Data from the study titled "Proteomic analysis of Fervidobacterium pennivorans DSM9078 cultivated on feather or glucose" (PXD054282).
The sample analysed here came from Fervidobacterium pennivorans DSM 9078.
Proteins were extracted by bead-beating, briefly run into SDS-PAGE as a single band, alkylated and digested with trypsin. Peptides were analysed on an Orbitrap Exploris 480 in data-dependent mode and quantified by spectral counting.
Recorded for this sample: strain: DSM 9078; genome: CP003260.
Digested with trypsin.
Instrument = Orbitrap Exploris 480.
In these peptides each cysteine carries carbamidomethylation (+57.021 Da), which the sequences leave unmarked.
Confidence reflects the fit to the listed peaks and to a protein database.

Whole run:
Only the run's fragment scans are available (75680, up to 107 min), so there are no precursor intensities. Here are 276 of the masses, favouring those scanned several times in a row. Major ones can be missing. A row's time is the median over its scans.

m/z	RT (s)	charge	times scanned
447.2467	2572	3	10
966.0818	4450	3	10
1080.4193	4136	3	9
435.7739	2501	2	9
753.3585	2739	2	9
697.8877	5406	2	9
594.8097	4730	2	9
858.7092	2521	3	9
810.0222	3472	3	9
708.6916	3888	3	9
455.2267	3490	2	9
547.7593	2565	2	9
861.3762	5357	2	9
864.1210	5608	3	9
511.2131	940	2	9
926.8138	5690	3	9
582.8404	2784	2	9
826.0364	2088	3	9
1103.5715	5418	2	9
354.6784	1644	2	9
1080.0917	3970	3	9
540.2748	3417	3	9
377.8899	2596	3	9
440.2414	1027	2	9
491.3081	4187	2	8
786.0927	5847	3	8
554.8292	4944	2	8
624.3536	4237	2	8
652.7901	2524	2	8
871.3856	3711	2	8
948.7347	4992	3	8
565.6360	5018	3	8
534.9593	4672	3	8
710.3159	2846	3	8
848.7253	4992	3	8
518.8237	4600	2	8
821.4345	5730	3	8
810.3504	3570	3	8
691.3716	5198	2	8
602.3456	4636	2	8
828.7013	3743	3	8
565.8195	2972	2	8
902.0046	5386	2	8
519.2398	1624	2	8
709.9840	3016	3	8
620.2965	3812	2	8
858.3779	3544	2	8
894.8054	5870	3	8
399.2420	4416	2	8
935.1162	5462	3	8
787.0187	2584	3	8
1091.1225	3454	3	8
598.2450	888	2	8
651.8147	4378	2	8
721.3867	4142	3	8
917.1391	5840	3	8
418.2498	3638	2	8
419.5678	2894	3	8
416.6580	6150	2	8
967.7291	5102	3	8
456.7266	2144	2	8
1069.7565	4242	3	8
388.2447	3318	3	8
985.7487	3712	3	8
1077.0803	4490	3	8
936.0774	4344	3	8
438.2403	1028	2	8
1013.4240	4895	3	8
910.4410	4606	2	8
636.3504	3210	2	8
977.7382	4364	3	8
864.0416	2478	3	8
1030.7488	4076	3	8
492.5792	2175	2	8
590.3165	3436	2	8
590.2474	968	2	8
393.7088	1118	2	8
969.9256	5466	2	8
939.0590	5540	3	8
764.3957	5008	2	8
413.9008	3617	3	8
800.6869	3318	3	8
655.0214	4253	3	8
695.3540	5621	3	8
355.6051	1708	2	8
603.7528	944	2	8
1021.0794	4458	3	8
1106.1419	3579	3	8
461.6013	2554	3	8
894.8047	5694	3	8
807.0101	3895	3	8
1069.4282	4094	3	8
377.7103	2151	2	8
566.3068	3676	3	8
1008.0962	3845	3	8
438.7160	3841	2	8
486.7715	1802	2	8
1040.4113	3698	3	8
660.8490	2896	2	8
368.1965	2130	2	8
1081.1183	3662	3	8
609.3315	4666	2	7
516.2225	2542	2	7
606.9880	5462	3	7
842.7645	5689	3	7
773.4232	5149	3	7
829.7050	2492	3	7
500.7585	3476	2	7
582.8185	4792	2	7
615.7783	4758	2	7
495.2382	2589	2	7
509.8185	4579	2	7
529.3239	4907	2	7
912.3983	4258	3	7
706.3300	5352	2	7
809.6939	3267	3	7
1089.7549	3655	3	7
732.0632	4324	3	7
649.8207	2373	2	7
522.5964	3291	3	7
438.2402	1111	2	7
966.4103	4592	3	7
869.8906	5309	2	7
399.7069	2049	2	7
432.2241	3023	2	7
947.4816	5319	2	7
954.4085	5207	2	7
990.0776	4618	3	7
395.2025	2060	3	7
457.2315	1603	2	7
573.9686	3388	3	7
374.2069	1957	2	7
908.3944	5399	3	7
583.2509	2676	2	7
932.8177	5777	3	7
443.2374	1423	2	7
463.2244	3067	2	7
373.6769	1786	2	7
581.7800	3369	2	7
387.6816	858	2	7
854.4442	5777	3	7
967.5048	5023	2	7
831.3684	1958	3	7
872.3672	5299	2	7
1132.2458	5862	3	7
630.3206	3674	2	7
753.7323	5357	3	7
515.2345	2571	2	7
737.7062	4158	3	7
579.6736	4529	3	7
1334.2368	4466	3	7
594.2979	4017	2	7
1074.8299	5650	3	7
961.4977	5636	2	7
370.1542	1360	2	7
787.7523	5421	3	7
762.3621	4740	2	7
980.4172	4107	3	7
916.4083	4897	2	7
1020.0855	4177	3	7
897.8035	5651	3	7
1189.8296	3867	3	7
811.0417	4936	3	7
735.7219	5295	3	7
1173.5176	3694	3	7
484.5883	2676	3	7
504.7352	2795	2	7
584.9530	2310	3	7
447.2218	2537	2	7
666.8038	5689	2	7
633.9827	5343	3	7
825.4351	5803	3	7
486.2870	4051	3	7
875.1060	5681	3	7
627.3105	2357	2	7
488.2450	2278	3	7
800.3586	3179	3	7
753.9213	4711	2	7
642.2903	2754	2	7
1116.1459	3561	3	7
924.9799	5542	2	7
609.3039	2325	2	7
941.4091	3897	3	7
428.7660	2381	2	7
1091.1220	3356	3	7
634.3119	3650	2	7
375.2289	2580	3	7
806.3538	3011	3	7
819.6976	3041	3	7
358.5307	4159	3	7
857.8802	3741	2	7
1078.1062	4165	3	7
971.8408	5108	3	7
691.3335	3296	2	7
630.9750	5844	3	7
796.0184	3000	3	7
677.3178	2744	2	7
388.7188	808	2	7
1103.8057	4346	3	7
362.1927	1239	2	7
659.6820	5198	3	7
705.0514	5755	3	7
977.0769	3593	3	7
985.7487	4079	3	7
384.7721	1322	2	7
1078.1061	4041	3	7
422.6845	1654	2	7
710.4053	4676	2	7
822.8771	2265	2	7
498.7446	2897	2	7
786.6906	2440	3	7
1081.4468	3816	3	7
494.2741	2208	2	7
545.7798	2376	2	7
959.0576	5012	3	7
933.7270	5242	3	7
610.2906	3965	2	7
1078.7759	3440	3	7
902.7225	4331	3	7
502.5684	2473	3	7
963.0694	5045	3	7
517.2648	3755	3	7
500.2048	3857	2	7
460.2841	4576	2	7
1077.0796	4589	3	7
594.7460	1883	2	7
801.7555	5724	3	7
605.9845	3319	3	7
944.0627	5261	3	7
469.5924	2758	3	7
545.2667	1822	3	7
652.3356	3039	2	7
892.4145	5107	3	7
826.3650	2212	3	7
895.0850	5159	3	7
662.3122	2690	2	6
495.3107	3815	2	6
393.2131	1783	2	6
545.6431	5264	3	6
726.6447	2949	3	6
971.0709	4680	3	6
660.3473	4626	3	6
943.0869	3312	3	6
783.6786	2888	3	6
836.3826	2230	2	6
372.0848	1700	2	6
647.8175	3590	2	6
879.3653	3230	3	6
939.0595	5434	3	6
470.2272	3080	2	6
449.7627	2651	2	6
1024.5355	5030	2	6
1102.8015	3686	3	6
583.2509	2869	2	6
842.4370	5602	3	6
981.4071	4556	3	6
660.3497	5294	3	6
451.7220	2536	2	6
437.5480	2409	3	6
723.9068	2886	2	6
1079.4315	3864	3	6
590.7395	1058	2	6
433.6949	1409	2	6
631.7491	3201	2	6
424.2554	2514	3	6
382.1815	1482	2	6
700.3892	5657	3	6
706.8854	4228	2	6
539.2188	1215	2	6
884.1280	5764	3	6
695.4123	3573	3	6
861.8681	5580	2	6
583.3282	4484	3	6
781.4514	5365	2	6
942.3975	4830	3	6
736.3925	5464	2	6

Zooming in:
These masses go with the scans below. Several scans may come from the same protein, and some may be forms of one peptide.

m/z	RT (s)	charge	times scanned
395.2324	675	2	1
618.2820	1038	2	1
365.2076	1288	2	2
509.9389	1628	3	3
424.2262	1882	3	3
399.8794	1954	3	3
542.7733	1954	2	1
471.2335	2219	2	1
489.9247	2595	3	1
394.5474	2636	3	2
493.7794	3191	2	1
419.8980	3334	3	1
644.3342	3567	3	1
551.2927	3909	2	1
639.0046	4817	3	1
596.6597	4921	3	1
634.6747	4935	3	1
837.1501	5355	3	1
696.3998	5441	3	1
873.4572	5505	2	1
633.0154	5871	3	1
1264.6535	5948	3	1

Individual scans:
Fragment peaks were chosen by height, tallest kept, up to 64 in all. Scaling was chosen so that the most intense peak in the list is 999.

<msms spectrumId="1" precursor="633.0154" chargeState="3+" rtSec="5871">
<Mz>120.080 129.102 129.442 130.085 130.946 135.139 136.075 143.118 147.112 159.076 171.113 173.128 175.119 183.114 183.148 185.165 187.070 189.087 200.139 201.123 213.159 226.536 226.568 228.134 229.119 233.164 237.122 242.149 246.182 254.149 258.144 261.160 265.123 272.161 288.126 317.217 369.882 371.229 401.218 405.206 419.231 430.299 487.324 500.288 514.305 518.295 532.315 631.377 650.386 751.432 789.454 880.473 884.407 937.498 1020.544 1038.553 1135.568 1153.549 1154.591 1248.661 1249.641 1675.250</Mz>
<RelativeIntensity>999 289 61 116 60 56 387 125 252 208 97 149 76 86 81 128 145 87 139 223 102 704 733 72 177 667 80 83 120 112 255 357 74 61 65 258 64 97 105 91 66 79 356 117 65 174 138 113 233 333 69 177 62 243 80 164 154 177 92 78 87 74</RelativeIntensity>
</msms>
Peptide call: FLISAVIDTGETYGIAVK
Probability correct: 0.99
Labelled peaks: immonium F 120.080, a2 233.164, immonium Y 136.075, b2 261.160, y5 487.324, y7 751.432, y1-H2O 129.102, y3 317.217, int(SAV) 258.144, y1 147.112, y9 937.498, y6 650.386, int(IS) 201.123, int(SA) 159.076, int(ID) 229.119, y8 880.473, y10 1038.553, y11-H2O 1135.568, int(IS-CO) 173.128, int(GE) 187.070, b5 532.315, int(VI-CO) 185.165, int(AV-CO) 143.118, y2 246.182, y1-NH3 130.085, b6 631.377, int(ISA-H2O) 254.149, int(VI) 213.159, int(ISAV) 371.229, int(AV) 171.113, y12-NH3 1249.641, int(IS-H2O) 183.114, int(GIA) 242.149, y10-H2O 1020.544, y4 430.299, y12-H2O 1248.661, b5-H2O 514.305, int(ISA) 272.161

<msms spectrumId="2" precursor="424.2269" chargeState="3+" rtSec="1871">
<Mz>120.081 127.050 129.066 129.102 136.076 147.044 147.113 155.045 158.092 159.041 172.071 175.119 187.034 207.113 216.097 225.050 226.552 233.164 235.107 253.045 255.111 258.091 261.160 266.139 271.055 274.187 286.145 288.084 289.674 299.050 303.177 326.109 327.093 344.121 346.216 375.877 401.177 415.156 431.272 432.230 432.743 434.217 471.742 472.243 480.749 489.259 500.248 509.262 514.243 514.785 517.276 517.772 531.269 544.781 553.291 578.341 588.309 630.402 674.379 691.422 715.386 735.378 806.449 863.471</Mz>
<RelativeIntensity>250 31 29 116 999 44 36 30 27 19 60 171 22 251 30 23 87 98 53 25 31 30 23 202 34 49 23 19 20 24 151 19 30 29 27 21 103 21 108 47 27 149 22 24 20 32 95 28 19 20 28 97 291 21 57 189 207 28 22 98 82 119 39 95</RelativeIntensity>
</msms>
Peptide call: REDVPADVIEK
Probability correct: 0.90
Labelled peaks: y1-H2O 129.102, b3 401.177, b4 500.248, y1 147.113, b9-H2O++ 489.259, y6 674.379
Further peaks fit a co-eluting peptide: YAGNGDIFKGAR (3+), giving y1 175.119, b2 235.107, y3 303.177, y4 431.272, y5 578.341, y6 691.422, y7 806.449, y8 863.471

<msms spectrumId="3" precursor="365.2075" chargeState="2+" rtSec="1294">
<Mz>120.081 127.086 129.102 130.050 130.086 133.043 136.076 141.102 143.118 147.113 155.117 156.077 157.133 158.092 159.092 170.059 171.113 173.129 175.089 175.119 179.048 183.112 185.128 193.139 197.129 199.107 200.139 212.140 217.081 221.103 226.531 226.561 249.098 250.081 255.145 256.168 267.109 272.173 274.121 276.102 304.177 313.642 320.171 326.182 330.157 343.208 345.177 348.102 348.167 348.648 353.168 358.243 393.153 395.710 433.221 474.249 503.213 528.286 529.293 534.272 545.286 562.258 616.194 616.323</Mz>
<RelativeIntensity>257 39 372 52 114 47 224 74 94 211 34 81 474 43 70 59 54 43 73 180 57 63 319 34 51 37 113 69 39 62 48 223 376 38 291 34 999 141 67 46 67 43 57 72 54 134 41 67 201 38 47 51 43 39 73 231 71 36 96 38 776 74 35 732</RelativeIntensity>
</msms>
Peptide call: IAAMAPR
Probability correct: 0.99
Labelled peaks: y5 545.286, y6 616.323, a2 157.133, b2 185.128, y2-NH3 255.145, y4 474.249, y1 175.119, y2 272.173, y3 343.208, y3-NH3 326.182, int(AAM) 274.121, y1-NH3 158.092, b3 256.168

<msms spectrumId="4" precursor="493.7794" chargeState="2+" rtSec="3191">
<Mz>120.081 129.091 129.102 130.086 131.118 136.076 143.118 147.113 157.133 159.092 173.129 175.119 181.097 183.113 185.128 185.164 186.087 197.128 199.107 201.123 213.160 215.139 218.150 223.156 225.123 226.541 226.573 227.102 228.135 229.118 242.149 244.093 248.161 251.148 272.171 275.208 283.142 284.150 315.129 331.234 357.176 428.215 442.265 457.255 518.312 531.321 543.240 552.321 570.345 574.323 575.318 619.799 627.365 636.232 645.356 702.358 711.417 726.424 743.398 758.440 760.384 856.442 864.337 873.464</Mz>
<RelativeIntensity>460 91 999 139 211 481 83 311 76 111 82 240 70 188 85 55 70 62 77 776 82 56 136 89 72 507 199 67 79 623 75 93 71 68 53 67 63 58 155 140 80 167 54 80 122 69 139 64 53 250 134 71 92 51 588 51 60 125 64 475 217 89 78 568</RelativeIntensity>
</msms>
Peptide call: IDIANELAK
Probability correct: 0.99
Labelled peaks: y1-H2O 129.102, a2 201.123, b2 229.118, y6 645.356, y8 873.464, y7 758.440, y1 147.113, y5 574.323, int(IANE) 428.215, int(ANE) 315.129, y3 331.234, y1-NH3 130.086, y2 218.150, y8-NH3 856.442, int(NEL) 357.176, y4-H2O 442.265

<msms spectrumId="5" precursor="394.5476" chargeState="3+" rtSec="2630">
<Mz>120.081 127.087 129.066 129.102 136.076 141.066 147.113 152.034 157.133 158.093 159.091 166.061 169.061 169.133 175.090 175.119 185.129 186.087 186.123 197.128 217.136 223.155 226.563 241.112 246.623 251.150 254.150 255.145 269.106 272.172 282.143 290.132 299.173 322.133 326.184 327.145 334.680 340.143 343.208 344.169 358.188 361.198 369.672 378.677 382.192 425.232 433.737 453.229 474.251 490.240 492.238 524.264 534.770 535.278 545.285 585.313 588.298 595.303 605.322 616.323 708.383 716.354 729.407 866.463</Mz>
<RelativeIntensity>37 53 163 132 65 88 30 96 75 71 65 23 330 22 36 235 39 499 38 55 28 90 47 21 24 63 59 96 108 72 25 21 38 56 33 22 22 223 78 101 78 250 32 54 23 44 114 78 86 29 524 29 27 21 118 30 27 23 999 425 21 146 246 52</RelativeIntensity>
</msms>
Compared with scan 3, the neutral mass is about 452.22 Da heavier. Shared peaks include that scan's b2, y1, y2, y3, y4, y5 and y6. Shifted by that mass: that scan's b3 to 708.383 (b7 here).
Peptide call: IAMHIAAMAPR
Probability correct: 0.99
Labelled peaks: y6 616.323, y7 729.407, y1 175.119, int(AMH) 340.143, y5 545.285, y8++ 433.737, y2-NH3 255.145, y4 474.251, b4 453.229, y3 343.208, a2 157.133, y2 272.172, y1-NH3 158.093, y8 866.463, a4 425.232, b2 185.129, y3-NH3 326.184, y10++ 534.770, int(MHI) 382.192, b7 708.383

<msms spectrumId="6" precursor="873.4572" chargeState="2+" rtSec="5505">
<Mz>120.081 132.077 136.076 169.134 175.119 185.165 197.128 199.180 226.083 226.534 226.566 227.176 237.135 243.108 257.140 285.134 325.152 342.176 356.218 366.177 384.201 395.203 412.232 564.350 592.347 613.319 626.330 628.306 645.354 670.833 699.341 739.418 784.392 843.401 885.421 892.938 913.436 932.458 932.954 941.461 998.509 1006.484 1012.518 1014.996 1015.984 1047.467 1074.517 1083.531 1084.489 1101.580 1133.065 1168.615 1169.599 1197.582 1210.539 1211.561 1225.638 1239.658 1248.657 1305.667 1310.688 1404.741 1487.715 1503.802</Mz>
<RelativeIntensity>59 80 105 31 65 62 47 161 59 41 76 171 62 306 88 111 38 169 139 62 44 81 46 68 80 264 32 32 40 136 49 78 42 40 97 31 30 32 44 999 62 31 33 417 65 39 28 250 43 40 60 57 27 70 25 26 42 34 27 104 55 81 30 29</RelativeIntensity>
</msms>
Peptide call: NQVVGFDIDIANELAK
Probability correct: 0.90
Labelled peaks: b2 243.108, b10-H2O 1083.531, b3 342.176, y12 1305.667, y13 1404.741, b2-NH3 226.083, immonium F 120.081, y10 1101.580, y6 645.354, b3-NH3 325.152, b6-NH3 628.306, y14 1503.802, y11 1248.657

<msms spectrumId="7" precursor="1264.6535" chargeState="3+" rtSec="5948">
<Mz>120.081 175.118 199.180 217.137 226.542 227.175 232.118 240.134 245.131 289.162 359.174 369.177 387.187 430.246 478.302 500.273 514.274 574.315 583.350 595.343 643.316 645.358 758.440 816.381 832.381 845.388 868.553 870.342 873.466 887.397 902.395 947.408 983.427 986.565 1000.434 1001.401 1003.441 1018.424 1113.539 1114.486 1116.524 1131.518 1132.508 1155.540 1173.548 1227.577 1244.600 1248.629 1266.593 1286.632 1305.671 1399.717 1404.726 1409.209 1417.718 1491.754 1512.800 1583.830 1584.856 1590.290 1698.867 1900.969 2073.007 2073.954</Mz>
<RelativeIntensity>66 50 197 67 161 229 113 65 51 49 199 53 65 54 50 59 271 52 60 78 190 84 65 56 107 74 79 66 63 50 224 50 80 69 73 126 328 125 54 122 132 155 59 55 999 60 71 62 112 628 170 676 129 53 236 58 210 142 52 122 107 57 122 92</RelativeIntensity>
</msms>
Compared with scan 6, the neutral mass is about 2046.04 Da heavier. Recurring here: that scan's y6, y12 and y13.
Peptide call: LIVGTEPTFPPFEFVDEKNQVVGFDIDIANELAK
Probability correct: 0.90
Labelled peaks: y25++ 1417.718, b2 227.175, a2 199.180, y12 1305.671, y13 1404.726, y28++ 1590.290, y6 645.358, b6-H2O 595.343, y9 986.565, immonium F 120.081, y7 758.440, int(VGTE) 387.187, y8 873.466, y11 1248.629, y25-NH3++ 1409.209, y5 574.315

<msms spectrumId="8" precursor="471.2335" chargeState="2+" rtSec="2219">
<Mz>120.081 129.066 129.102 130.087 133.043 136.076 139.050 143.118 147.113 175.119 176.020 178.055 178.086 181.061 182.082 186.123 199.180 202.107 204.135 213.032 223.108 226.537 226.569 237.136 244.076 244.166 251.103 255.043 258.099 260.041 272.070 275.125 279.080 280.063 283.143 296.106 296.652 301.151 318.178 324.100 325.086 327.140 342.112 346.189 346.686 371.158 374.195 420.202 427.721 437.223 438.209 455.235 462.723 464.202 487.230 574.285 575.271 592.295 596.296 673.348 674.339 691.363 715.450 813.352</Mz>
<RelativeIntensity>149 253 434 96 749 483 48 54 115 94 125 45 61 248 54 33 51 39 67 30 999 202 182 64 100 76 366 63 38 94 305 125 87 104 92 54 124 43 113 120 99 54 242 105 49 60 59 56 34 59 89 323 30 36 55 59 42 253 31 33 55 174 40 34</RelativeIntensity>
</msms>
Peptide call: SYVHHNGK
Probability correct: 0.99
Labelled peaks: a2 223.108, immonium Y 136.076, y1-H2O 129.102, b2 251.103, y4 455.235, y5 592.295, y6 691.363, int(HH) 275.125, y5++ 296.652, y1 147.113, y3 318.178, y6++ 346.189, y1-NH3 130.087, y4-NH3 438.209, y2 204.135, int(VH) 237.136, y4-H2O 437.223, int(VHH) 374.195, y6-NH3 674.339, b4 487.230, y3-NH3 301.151, y5-NH3 575.271, y7++ 427.721, y2-H2O 186.123, p-NH3++ 462.723

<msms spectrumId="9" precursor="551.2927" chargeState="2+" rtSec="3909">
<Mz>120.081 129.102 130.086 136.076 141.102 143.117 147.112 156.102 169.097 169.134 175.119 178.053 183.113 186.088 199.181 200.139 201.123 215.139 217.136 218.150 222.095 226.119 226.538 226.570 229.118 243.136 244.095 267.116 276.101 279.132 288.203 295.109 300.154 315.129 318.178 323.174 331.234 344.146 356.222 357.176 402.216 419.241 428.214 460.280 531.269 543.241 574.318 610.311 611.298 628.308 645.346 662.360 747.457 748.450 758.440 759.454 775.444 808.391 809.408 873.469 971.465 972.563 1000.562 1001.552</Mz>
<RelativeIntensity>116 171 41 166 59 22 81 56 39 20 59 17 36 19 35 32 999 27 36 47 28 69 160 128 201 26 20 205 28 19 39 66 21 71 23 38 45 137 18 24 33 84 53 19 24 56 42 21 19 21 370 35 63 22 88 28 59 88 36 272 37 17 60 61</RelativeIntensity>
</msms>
Relative to scan 4, this peptide measures about 115.03 Da heavier. The peaks in common include that scan's y1, y2, y3, y5, y7 and y8. Moved by the same mass: that scan's b2 to 344.146 (b3 here).
Peptide call: DIDIANELAK
Probability correct: 0.99
Labelled peaks: a2 201.123, y8 873.469, b2 229.118, y1-H2O 129.102, b3 344.146, y7 758.440, y1 147.112, int(ANE) 315.129, int(IANE) 428.214, y2 218.150, y3 331.234, y5 574.318, y1-NH3 130.086, y2-H2O 200.139, int(EL-CO) 215.139, int(EL) 243.136, int(NEL) 357.176, int(DIA) 300.154, int(NE) 244.095, y4 460.280, int(AN) 186.088

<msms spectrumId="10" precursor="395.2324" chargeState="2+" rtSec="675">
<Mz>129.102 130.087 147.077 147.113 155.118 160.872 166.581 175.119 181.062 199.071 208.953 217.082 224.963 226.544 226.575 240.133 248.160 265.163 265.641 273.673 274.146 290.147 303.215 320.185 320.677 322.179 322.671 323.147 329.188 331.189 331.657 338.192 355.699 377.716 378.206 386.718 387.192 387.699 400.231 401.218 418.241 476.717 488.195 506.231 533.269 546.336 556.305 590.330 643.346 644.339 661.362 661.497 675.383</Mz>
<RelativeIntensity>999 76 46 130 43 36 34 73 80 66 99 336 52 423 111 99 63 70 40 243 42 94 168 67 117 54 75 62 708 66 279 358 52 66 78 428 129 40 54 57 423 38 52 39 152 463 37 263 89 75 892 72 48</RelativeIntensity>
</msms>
Peptide call: KAGRETK
Probability correct: 0.80
Labelled peaks: y1-H2O 129.102, y6 661.362, p-NH3++ 386.718, y5 590.330, y1 147.113, b3-NH3 240.133, b6 643.346, y1-NH3 130.087, y6-NH3++ 322.671, y6-NH3 644.339, y6++ 331.189, y2 248.160, b6++ 322.179

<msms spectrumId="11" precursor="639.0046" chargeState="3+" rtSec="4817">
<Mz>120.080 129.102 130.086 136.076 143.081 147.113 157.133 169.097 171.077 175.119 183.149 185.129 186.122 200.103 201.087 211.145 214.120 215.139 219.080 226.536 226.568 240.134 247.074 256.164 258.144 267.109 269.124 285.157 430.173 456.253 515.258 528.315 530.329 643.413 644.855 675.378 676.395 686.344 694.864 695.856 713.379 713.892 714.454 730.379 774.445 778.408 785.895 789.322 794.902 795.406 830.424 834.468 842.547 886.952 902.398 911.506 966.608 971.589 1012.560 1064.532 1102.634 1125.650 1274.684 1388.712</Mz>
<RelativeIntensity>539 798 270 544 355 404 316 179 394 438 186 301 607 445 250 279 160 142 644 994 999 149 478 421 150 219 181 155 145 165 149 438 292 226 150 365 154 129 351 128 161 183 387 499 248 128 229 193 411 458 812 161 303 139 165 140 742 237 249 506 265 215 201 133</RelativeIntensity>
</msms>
Peptide call: AALAEANGDMEKAIEILR
Probability correct: 0.99
Labelled peaks: y15++ 830.424, y13++ 730.379, y14++ iso1 795.406, y1 175.119, b3 256.164, y14++ 794.902, y6 714.454, b2 143.081, y12++ 694.864, y7 842.547, y4 530.329, y9 1102.634, y8 971.589, y14-H2O++ 785.895, y5 643.413, y11 1274.684, b5 456.253, y16++ 886.952, y12 1388.712, y12-NH3++ 686.344
Further peaks fit a co-eluting peptide: DMIEHYITHVFPNGLK (3+), giving y1 147.113, b2 247.074, y5 528.315, y6 675.378, y7 774.445, b6 789.322, y8 911.506, y9 1012.560

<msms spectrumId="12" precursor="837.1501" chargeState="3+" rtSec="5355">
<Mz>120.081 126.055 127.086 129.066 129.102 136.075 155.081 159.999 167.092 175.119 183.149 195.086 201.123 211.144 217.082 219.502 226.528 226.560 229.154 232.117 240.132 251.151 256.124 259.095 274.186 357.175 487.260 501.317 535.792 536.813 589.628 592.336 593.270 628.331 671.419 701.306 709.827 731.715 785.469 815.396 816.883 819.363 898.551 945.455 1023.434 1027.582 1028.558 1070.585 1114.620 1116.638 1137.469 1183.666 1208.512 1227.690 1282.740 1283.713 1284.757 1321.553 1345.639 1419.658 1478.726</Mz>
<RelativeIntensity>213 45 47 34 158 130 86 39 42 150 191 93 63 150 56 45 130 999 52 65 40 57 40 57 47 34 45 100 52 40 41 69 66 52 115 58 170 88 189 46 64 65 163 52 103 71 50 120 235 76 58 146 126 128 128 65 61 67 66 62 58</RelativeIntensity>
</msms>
Peptide call: KVAVQLGTTGDLVISEINGIQVVR
Probability correct: 0.90
Labelled peaks: y10 1114.620, y7 785.469, b9 898.551, y1 175.119, b2-NH3 211.144, b12 1183.666, b13 1282.740, y11 1227.690, b11 1070.585, y6 671.419, y4 501.317, y9 1027.582, b12++ 592.336, b11++ 535.792, y2 274.186, int(EIN) 357.175

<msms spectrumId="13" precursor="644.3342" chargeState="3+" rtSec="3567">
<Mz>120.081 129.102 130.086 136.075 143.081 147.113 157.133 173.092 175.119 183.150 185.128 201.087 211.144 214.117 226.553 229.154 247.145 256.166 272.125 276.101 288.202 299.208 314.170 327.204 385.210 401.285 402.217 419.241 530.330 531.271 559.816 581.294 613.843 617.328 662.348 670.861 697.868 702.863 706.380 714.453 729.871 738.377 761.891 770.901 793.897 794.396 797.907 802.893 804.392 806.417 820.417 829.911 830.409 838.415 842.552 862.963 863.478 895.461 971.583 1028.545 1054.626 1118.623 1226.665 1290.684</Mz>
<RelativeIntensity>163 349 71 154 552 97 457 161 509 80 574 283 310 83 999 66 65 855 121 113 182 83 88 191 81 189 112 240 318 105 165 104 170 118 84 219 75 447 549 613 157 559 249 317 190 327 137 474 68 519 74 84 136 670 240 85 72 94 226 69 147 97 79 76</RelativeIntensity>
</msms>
Relative to scan 11, this peptide measures about 15.99 Da heavier. The peaks in common include scan 11's b2, b3, y1, y4, y6, y7 and y8. Moved by the same mass, divided by the ion's charge: scan 11's y9 to 1118.623, y11 to 1290.684, y12++ to 702.863, y13++ to 738.377, y14++ to 802.893.
Peptide call: AALAEANGDM(+15.99)EKAIEILR
Probability correct: 0.99
Labelled peaks: b3 256.166, y15++ 838.415, y6 714.453, int(AL) 185.128, y13++ 738.377, b2 143.081, y13-CH4SO++ 706.380, y15-CH4SO++ 806.417, y1 175.119, y14++ 802.893, int(AL-CO) 157.133, y12++ 702.863, y14-NH3++ 794.396, y4 530.330, y14-CH4SO++ 770.901, int(AE) 201.087, y7 842.552, y8 971.583, y12-CH4SO++ 670.861, b4 327.204, y14-H2O++ 793.897, y3 401.285, y2 288.202, y9++ 559.816, int(AE-CO) 173.092, y13-NH3++ 729.871, y9-CH4SO 1054.626, y15-NH3++ iso1 830.409, int(AEA) 272.125, y10++ 617.328, y9 1118.623, int(LAE) 314.170, y15-NH3++ 829.911, a4 299.208, int(ALAE) 385.210, y11-CH4SO 1226.665, y11 1290.684

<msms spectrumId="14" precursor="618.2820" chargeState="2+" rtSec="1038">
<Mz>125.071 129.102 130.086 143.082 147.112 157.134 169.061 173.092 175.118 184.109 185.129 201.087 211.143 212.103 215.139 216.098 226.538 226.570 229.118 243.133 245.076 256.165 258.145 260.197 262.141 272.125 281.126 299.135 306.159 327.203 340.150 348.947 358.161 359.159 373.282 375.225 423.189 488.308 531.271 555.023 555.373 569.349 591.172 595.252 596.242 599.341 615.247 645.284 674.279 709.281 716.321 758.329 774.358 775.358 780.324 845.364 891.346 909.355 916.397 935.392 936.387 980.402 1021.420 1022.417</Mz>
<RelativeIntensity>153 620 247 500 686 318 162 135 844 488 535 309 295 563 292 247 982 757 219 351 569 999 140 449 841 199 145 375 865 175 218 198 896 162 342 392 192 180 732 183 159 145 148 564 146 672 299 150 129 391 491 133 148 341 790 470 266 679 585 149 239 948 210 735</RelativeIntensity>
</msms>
Against scan 13, the neutral mass is about 695.43 Da lighter. The peaks in common include scan 13's b2, b3 and b4. Shifted by that mass: scan 13's y9 to 423.189 (y3 here).
Peptide call: AALAEANGDM(+15.99)EK
Probability correct: 0.99
Labelled peaks: b3 256.165, y9 980.402, y7 780.324, y1 147.112, y8 909.355, y1-H2O 129.102, y9-CH4SO 916.397, b2 143.082, y7-CH4SO 716.321, y8-CH4SO 845.364, y6 709.281, y8-H2O 891.346, y1-NH3 130.086, int(AEA) 272.125, y3 423.189, b4 327.203, b2-H2O 125.071, y6-CH4SO 645.284, y2-H2O 258.145

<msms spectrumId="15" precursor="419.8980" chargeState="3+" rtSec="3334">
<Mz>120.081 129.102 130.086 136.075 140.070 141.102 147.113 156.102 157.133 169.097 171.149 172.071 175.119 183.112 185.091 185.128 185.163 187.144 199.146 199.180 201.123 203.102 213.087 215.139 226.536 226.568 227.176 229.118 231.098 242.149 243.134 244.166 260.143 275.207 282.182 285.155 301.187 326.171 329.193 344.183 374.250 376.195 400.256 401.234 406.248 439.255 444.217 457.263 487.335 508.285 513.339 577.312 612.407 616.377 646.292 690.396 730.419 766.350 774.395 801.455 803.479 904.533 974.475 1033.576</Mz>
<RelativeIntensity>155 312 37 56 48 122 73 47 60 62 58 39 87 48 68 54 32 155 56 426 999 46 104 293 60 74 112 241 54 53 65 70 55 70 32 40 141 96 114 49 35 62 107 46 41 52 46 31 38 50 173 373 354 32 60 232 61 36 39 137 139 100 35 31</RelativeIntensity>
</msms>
Compared with scan 9, this peptide measures about 156.10 Da heavier. Shared peaks include that scan's b2. Shifted by that mass: scan 9's y2 to 374.250 (y3 here), y3 to 487.335 (y4 here), y4 to 616.377 (y5 here), y5 to 730.419 (y6 here).
Peptide call: DIDIANELAKR
Probability correct: 0.95
Labelled peaks: a2 201.123, b2 229.118, y7 801.455, y1 175.119, y6 730.419, y7++ 401.234, y4 487.335, y3 374.250, y5 616.377

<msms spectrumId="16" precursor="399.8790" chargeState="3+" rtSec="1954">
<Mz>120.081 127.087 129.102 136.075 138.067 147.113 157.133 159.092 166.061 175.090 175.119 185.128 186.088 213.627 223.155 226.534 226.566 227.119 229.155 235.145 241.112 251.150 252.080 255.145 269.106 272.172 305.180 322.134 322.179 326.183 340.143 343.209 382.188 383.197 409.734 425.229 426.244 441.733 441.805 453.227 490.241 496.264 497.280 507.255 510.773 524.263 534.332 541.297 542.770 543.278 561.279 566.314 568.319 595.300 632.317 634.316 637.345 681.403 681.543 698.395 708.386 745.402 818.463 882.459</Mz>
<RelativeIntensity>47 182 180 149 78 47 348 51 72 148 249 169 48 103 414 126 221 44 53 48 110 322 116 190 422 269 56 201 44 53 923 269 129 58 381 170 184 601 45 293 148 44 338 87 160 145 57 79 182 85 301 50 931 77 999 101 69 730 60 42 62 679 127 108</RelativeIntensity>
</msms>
Against scan 5, this peptide measures about 15.99 Da heavier. Shared peaks include scan 5's b2, b4, b7, y1, y2 and y3. Shifted by that mass: that scan's y4 to 490.241, y5 to 561.279, y6 to 632.317, y7 to 745.402, y8 to 882.459.
Peptide call: IAMHIAAM(+15.99)APR
Probability correct: 0.99
Labelled peaks: y6 632.317, y6-CH4SO 568.319, int(AMH) 340.143, y7-CH4SO 681.403, y7 745.402, y8++ 441.733, y8-CH4SO++ 409.734, a2 157.133, y5-CH4SO 497.280, y5 561.279, b4 453.227, y3 343.209, y2 272.172, y1 175.119, y2-NH3 255.145, y4-CH4SO 426.244, y10++ 542.770, a4 425.229, b2 185.128, y10-CH4SO++ 510.773, y4 490.241, int(MHI) 382.188, y8-CH4SO 818.463, y8 882.459, y9++ 507.255, b6 637.345, b7 708.386, y3-NH3 326.183, b5 566.314, b4++ 227.119

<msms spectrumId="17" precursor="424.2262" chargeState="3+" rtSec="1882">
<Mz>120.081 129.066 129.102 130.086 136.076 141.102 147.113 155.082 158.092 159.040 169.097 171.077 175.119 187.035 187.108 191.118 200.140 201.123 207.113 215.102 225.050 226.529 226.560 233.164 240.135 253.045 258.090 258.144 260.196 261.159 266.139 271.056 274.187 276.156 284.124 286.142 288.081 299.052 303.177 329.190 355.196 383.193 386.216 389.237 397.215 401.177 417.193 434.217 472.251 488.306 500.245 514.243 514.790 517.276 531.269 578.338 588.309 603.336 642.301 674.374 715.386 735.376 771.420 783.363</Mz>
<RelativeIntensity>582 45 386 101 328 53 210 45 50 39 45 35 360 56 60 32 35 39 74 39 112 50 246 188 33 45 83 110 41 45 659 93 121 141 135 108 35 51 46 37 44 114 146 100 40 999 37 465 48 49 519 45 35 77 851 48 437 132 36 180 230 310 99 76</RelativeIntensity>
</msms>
The same precursor as scan 2 and at about the same time. Recurring here: that scan's b3, b4, y1 and y6.
Peptide call: REDVPADVIEK
Probability correct: 0.99
Labelled peaks: b3 401.177, b4 500.245, y1-H2O 129.102, y1 147.113, y6 674.374, y7++ 386.216, y2 276.156, int(PAD) 284.124, y5 603.336, int(DVPA) 383.193, y2-H2O 258.144, int(ADV) 286.142, y1-NH3 130.086, y3 389.237, y7 771.420, b7 783.363, y4 488.306, a4 472.251

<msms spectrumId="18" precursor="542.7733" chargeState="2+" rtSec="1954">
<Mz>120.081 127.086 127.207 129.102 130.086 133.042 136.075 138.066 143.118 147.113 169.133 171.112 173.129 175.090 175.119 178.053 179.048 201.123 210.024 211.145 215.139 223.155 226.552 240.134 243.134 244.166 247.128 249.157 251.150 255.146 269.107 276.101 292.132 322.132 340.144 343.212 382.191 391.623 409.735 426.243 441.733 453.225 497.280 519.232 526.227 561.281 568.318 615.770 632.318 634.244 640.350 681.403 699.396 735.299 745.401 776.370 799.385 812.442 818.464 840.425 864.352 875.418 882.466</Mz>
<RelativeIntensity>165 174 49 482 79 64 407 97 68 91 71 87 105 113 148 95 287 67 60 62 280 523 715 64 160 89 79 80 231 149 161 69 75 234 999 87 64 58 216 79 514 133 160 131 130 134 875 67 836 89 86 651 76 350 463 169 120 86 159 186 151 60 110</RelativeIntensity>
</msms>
Compared with scan 16, this peptide measures about 113.08 Da lighter. Shared peaks include scan 16's y1, y3, y5, y6, y7, y8 and y8++. Moved by the same mass: scan 16's b4 to 340.144 (b3 here), b5 to 453.225 (b4 here).
Peptide call: AMHIAAM(+15.99)APR
Probability correct: 0.99
Labelled peaks: b3 340.144, y6-CH4SO 568.318, y6 632.318, y7-CH4SO 681.403, y8++ 441.733, y7 745.401, b3-H2O 322.132, y8-CH4SO++ 409.735, y5-CH4SO 497.280, y8-CH4SO 818.464, y2-NH3 255.146, y1 175.119, y5 561.281, b4 453.225, a2 175.090, y8 882.466, y3 343.212, y4-CH4SO 426.243, int(MHI) 382.191

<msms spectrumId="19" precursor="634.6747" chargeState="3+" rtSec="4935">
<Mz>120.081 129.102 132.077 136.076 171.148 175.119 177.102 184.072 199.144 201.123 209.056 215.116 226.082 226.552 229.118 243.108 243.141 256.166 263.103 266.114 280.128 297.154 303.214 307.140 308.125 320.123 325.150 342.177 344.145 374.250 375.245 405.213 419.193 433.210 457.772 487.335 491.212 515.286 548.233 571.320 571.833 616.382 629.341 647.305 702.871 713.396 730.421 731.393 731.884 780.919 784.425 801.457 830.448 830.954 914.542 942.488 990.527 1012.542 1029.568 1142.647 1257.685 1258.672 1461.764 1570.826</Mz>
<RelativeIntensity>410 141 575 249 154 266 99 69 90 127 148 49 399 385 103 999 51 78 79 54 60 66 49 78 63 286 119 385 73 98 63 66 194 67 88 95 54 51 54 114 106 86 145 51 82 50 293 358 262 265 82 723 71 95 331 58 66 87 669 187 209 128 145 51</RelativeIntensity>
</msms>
Compared with scan 6, this peptide measures about 156.10 Da heavier. Shared peaks include that scan's b2 and b3. Shifted by that mass: scan 6's y6 to 801.457 (y7 here), y10 to 1257.685 (y11 here), y12 to 1461.764 (y13 here).
Peptide call: NQVVGFDIDIANELAKR
Probability correct: 0.99
Labelled peaks: b2 243.108, y7 801.457, y9 1029.568, immonium F 120.081, b2-NH3 226.082, b3 342.177, y13++ 731.393, y8 914.542, y6 730.421, int(GFD) 320.123, y1 175.119, y14++ 780.919, y11 1257.685, int(VGFD) 419.193, y10 1142.647, int(VV-CO) 171.148, y13 1461.764, y11++ 629.341, int(DI-CO) 201.123, b3-NH3 325.150, y10++ 571.833, int(DI) 229.118, y3 374.250, y4 487.335, y15++ iso1 830.954, int(VV) 199.144, y8++ 457.772, y9-NH3 1012.542, y5 616.382, y7-NH3 784.425, y12++ 702.871, int(FD) 263.103, int(VVG) 256.166, int(DID) 344.145, y15++ 830.448, int(GFDI) 433.210, int(FDID) 491.212, y9++ 515.286, y6-NH3 713.396, y2 303.214, a2 215.116

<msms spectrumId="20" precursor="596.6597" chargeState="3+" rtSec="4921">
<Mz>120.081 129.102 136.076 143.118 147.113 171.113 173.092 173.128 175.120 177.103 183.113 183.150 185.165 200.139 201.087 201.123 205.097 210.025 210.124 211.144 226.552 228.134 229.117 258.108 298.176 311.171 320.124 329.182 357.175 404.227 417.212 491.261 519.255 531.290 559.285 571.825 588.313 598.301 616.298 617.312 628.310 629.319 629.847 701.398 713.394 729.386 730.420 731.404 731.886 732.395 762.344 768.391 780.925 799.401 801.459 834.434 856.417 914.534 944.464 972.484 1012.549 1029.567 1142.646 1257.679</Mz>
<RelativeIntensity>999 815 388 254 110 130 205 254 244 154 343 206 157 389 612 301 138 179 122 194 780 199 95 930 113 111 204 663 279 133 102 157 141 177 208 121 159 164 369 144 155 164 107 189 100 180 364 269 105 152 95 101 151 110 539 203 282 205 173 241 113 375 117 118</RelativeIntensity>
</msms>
Compared with scan 19, the neutral mass is about 114.04 Da lighter. Shared peaks include scan 19's y6, y7, y8, y9, y10, y10++, y11 and y14++. Moved by the same mass: that scan's b3 to 228.134 (b2 here).
Peptide call: QVVGFDIDIANELAKR
Probability correct: 0.99
Labelled peaks: immonium F 120.081, y7 801.459, a2 200.139, y9 1029.567, y6 730.420, b8-H2O 856.417, int(NEL) 357.175, y1 175.120, y8 914.534, int(GFD) 320.124, b2 228.134, b5 531.290, b6-H2O 628.310, y14++ 780.925, b2-H2O 210.124, y10++ 571.825, y11 1257.679, y10 1142.646, y9-NH3 1012.549, y6-NH3 713.394

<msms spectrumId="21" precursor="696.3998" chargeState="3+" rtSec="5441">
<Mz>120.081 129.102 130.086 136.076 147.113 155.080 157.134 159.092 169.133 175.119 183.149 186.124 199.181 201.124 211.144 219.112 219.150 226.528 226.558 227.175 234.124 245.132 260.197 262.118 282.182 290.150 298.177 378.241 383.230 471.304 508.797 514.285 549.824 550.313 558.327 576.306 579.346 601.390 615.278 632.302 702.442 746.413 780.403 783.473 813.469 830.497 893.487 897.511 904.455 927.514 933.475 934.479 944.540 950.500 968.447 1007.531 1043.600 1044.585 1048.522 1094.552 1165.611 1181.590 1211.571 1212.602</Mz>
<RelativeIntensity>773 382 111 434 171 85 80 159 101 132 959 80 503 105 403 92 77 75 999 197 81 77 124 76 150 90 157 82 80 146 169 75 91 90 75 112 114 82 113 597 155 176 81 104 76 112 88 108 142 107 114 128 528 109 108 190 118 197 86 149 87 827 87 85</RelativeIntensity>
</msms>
Peptide call: KGNKELLNFVNQTLDILK
Probability correct: 0.99
Labelled peaks: immonium F 120.081, y8 944.540, y1-H2O 129.102, b9 1044.585, y1 147.113, y6 702.442, y2 260.197, y9 1043.600, y7 830.497, y1-NH3 130.086, b8 897.511, y8-NH3 927.514, b7 783.473, y5 601.390, b7-H2O++ 383.230, b2 186.124, y7-NH3 813.469, b9-NH3++ 514.285

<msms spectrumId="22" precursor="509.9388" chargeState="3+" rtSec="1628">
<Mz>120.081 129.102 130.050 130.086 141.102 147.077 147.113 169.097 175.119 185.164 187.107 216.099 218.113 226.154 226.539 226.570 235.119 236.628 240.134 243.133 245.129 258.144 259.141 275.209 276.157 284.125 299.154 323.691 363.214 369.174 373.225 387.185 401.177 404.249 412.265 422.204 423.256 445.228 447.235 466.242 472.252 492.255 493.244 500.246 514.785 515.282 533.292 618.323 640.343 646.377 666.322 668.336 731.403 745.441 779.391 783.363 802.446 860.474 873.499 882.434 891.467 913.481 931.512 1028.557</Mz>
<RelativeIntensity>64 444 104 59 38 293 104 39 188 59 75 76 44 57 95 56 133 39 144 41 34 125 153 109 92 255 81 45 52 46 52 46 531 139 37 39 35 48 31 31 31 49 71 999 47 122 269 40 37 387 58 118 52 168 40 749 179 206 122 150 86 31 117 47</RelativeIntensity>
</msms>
Against scan 2, the neutral mass is about 257.14 Da heavier. Recurring here: that scan's b3, b4 and y1. Shifted by that mass: that scan's y6 to 931.512 (y8 here).
Peptide call: REDVPADVIEKEK
Probability correct: 0.99
Labelled peaks: b4 500.246, b7 783.363, b3 401.177, y1-H2O 129.102, y5 646.377, y4 533.292, int(PAD) 284.125, y7 860.474, y6 745.441, b8 882.434, y3 404.249, y2-H2O 258.144, y4-H2O 515.282, b6 668.336, y8 931.512, y1 147.113, y2 276.157, b5++ 299.154, y1-NH3 130.086, y6++ 373.225, y9++ 514.785, y9 1028.557, int(EKE-H2O) 369.174, int(EKE) 387.185, y5++ 323.691, int(IE) 243.133, b11-NH3++ 618.323, int(PA) 169.097, int(PA-CO) 141.102, a6 640.343, a4 472.252

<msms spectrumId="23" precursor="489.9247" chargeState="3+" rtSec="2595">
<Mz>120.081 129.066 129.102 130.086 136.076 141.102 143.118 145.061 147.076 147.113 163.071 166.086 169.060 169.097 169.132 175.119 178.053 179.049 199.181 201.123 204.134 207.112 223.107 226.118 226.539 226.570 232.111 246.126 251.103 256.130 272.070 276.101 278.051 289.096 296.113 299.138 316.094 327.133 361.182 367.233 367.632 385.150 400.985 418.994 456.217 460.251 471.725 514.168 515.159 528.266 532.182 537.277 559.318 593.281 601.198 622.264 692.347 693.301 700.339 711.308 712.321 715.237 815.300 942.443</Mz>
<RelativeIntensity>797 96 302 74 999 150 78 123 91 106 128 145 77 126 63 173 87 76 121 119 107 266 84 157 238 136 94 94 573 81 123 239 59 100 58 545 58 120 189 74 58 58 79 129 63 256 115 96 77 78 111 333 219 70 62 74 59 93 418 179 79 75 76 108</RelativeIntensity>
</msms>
Peptide call: EGLIISYVHHN(+0.98)GK
Probability correct: 0.85
Labelled peaks: immonium Y 136.076, y1-H2O 129.102, y8++ 471.725, y8 942.443, y2 204.134, y1 147.113, y9++ 528.266, b2-H2O 169.060, y1-NH3 130.086, y5 593.281, y4 456.217, y6 692.347

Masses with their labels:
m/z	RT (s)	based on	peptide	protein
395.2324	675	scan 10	KAGRETK (uncertain)	tsf, if the peptide is right
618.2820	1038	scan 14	AALAEANGDM(+15.99)EK	tsf
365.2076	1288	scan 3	IAAMAPR	tsf
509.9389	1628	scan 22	REDVPADVIEKEK	tsf
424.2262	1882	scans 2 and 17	REDVPADVIEK	tsf
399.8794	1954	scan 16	IAMHIAAM(+15.99)APR	tsf
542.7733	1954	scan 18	AMHIAAM(+15.99)APR	tsf
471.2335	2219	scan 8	SYVHHNGK	tsf
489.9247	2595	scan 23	EGLIISYVHHN(+0.98)GK	tsf
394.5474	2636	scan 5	IAMHIAAMAPR	tsf
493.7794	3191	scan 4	IDIANELAK	Amino acid ABC transporter substrate-binding protein, PAAT family (H9UCQ3)
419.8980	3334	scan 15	DIDIANELAKR	Amino acid ABC transporter substrate-binding protein, PAAT family (H9UCQ3)
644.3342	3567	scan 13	AALAEANGDM(+15.99)EKAIEILR	tsf
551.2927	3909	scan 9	DIDIANELAK	Amino acid ABC transporter substrate-binding protein, PAAT family (H9UCQ3)
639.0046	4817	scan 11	AALAEANGDMEKAIEILR	tsf
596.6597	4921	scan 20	QVVGFDIDIANELAKR	Amino acid ABC transporter substrate-binding protein, PAAT family (H9UCQ3)
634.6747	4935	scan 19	NQVVGFDIDIANELAKR	Amino acid ABC transporter substrate-binding protein, PAAT family (H9UCQ3)
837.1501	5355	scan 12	KVAVQLGTTGDLVISEINGIQVVR	Amino acid ABC transporter substrate-binding protein, PAAT family (H9UCQ3)
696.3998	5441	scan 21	KGNKELLNFVNQTLDILK	Amino acid ABC transporter substrate-binding protein, PAAT family (H9UCQ3)
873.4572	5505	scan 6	NQVVGFDIDIANELAK	Amino acid ABC transporter substrate-binding protein, PAAT family (H9UCQ3)
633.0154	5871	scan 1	FLISAVIDTGETYGIAVK	Amino acid ABC transporter substrate-binding protein, PAAT family (H9UCQ3)
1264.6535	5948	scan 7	LIVGTEPTFPPFEFVDEKNQVVGFDIDIANELAK	Amino acid ABC transporter substrate-binding protein, PAAT family (H9UCQ3)

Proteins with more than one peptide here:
- Scans 1, 4, 6, 7, 9, 12, 15, 19, 20 and 21: 10 peptides of Amino acid ABC transporter substrate-binding protein, PAAT family (Ferpe_1208, H9UCQ3). These scans cover residues 34-68, 142-165 and 201-236 of its 250 residues.
- Scans 2, 3, 5, 8, 11, 13, 14, 16, 17, 18, 22 and 23: 9 peptides of Elongation factor Ts (tsf, H9UB54). These scans cover residues 24-41, 58-70, 97-107 and 111-123 of its 197 residues. Scan 10 may belong here too.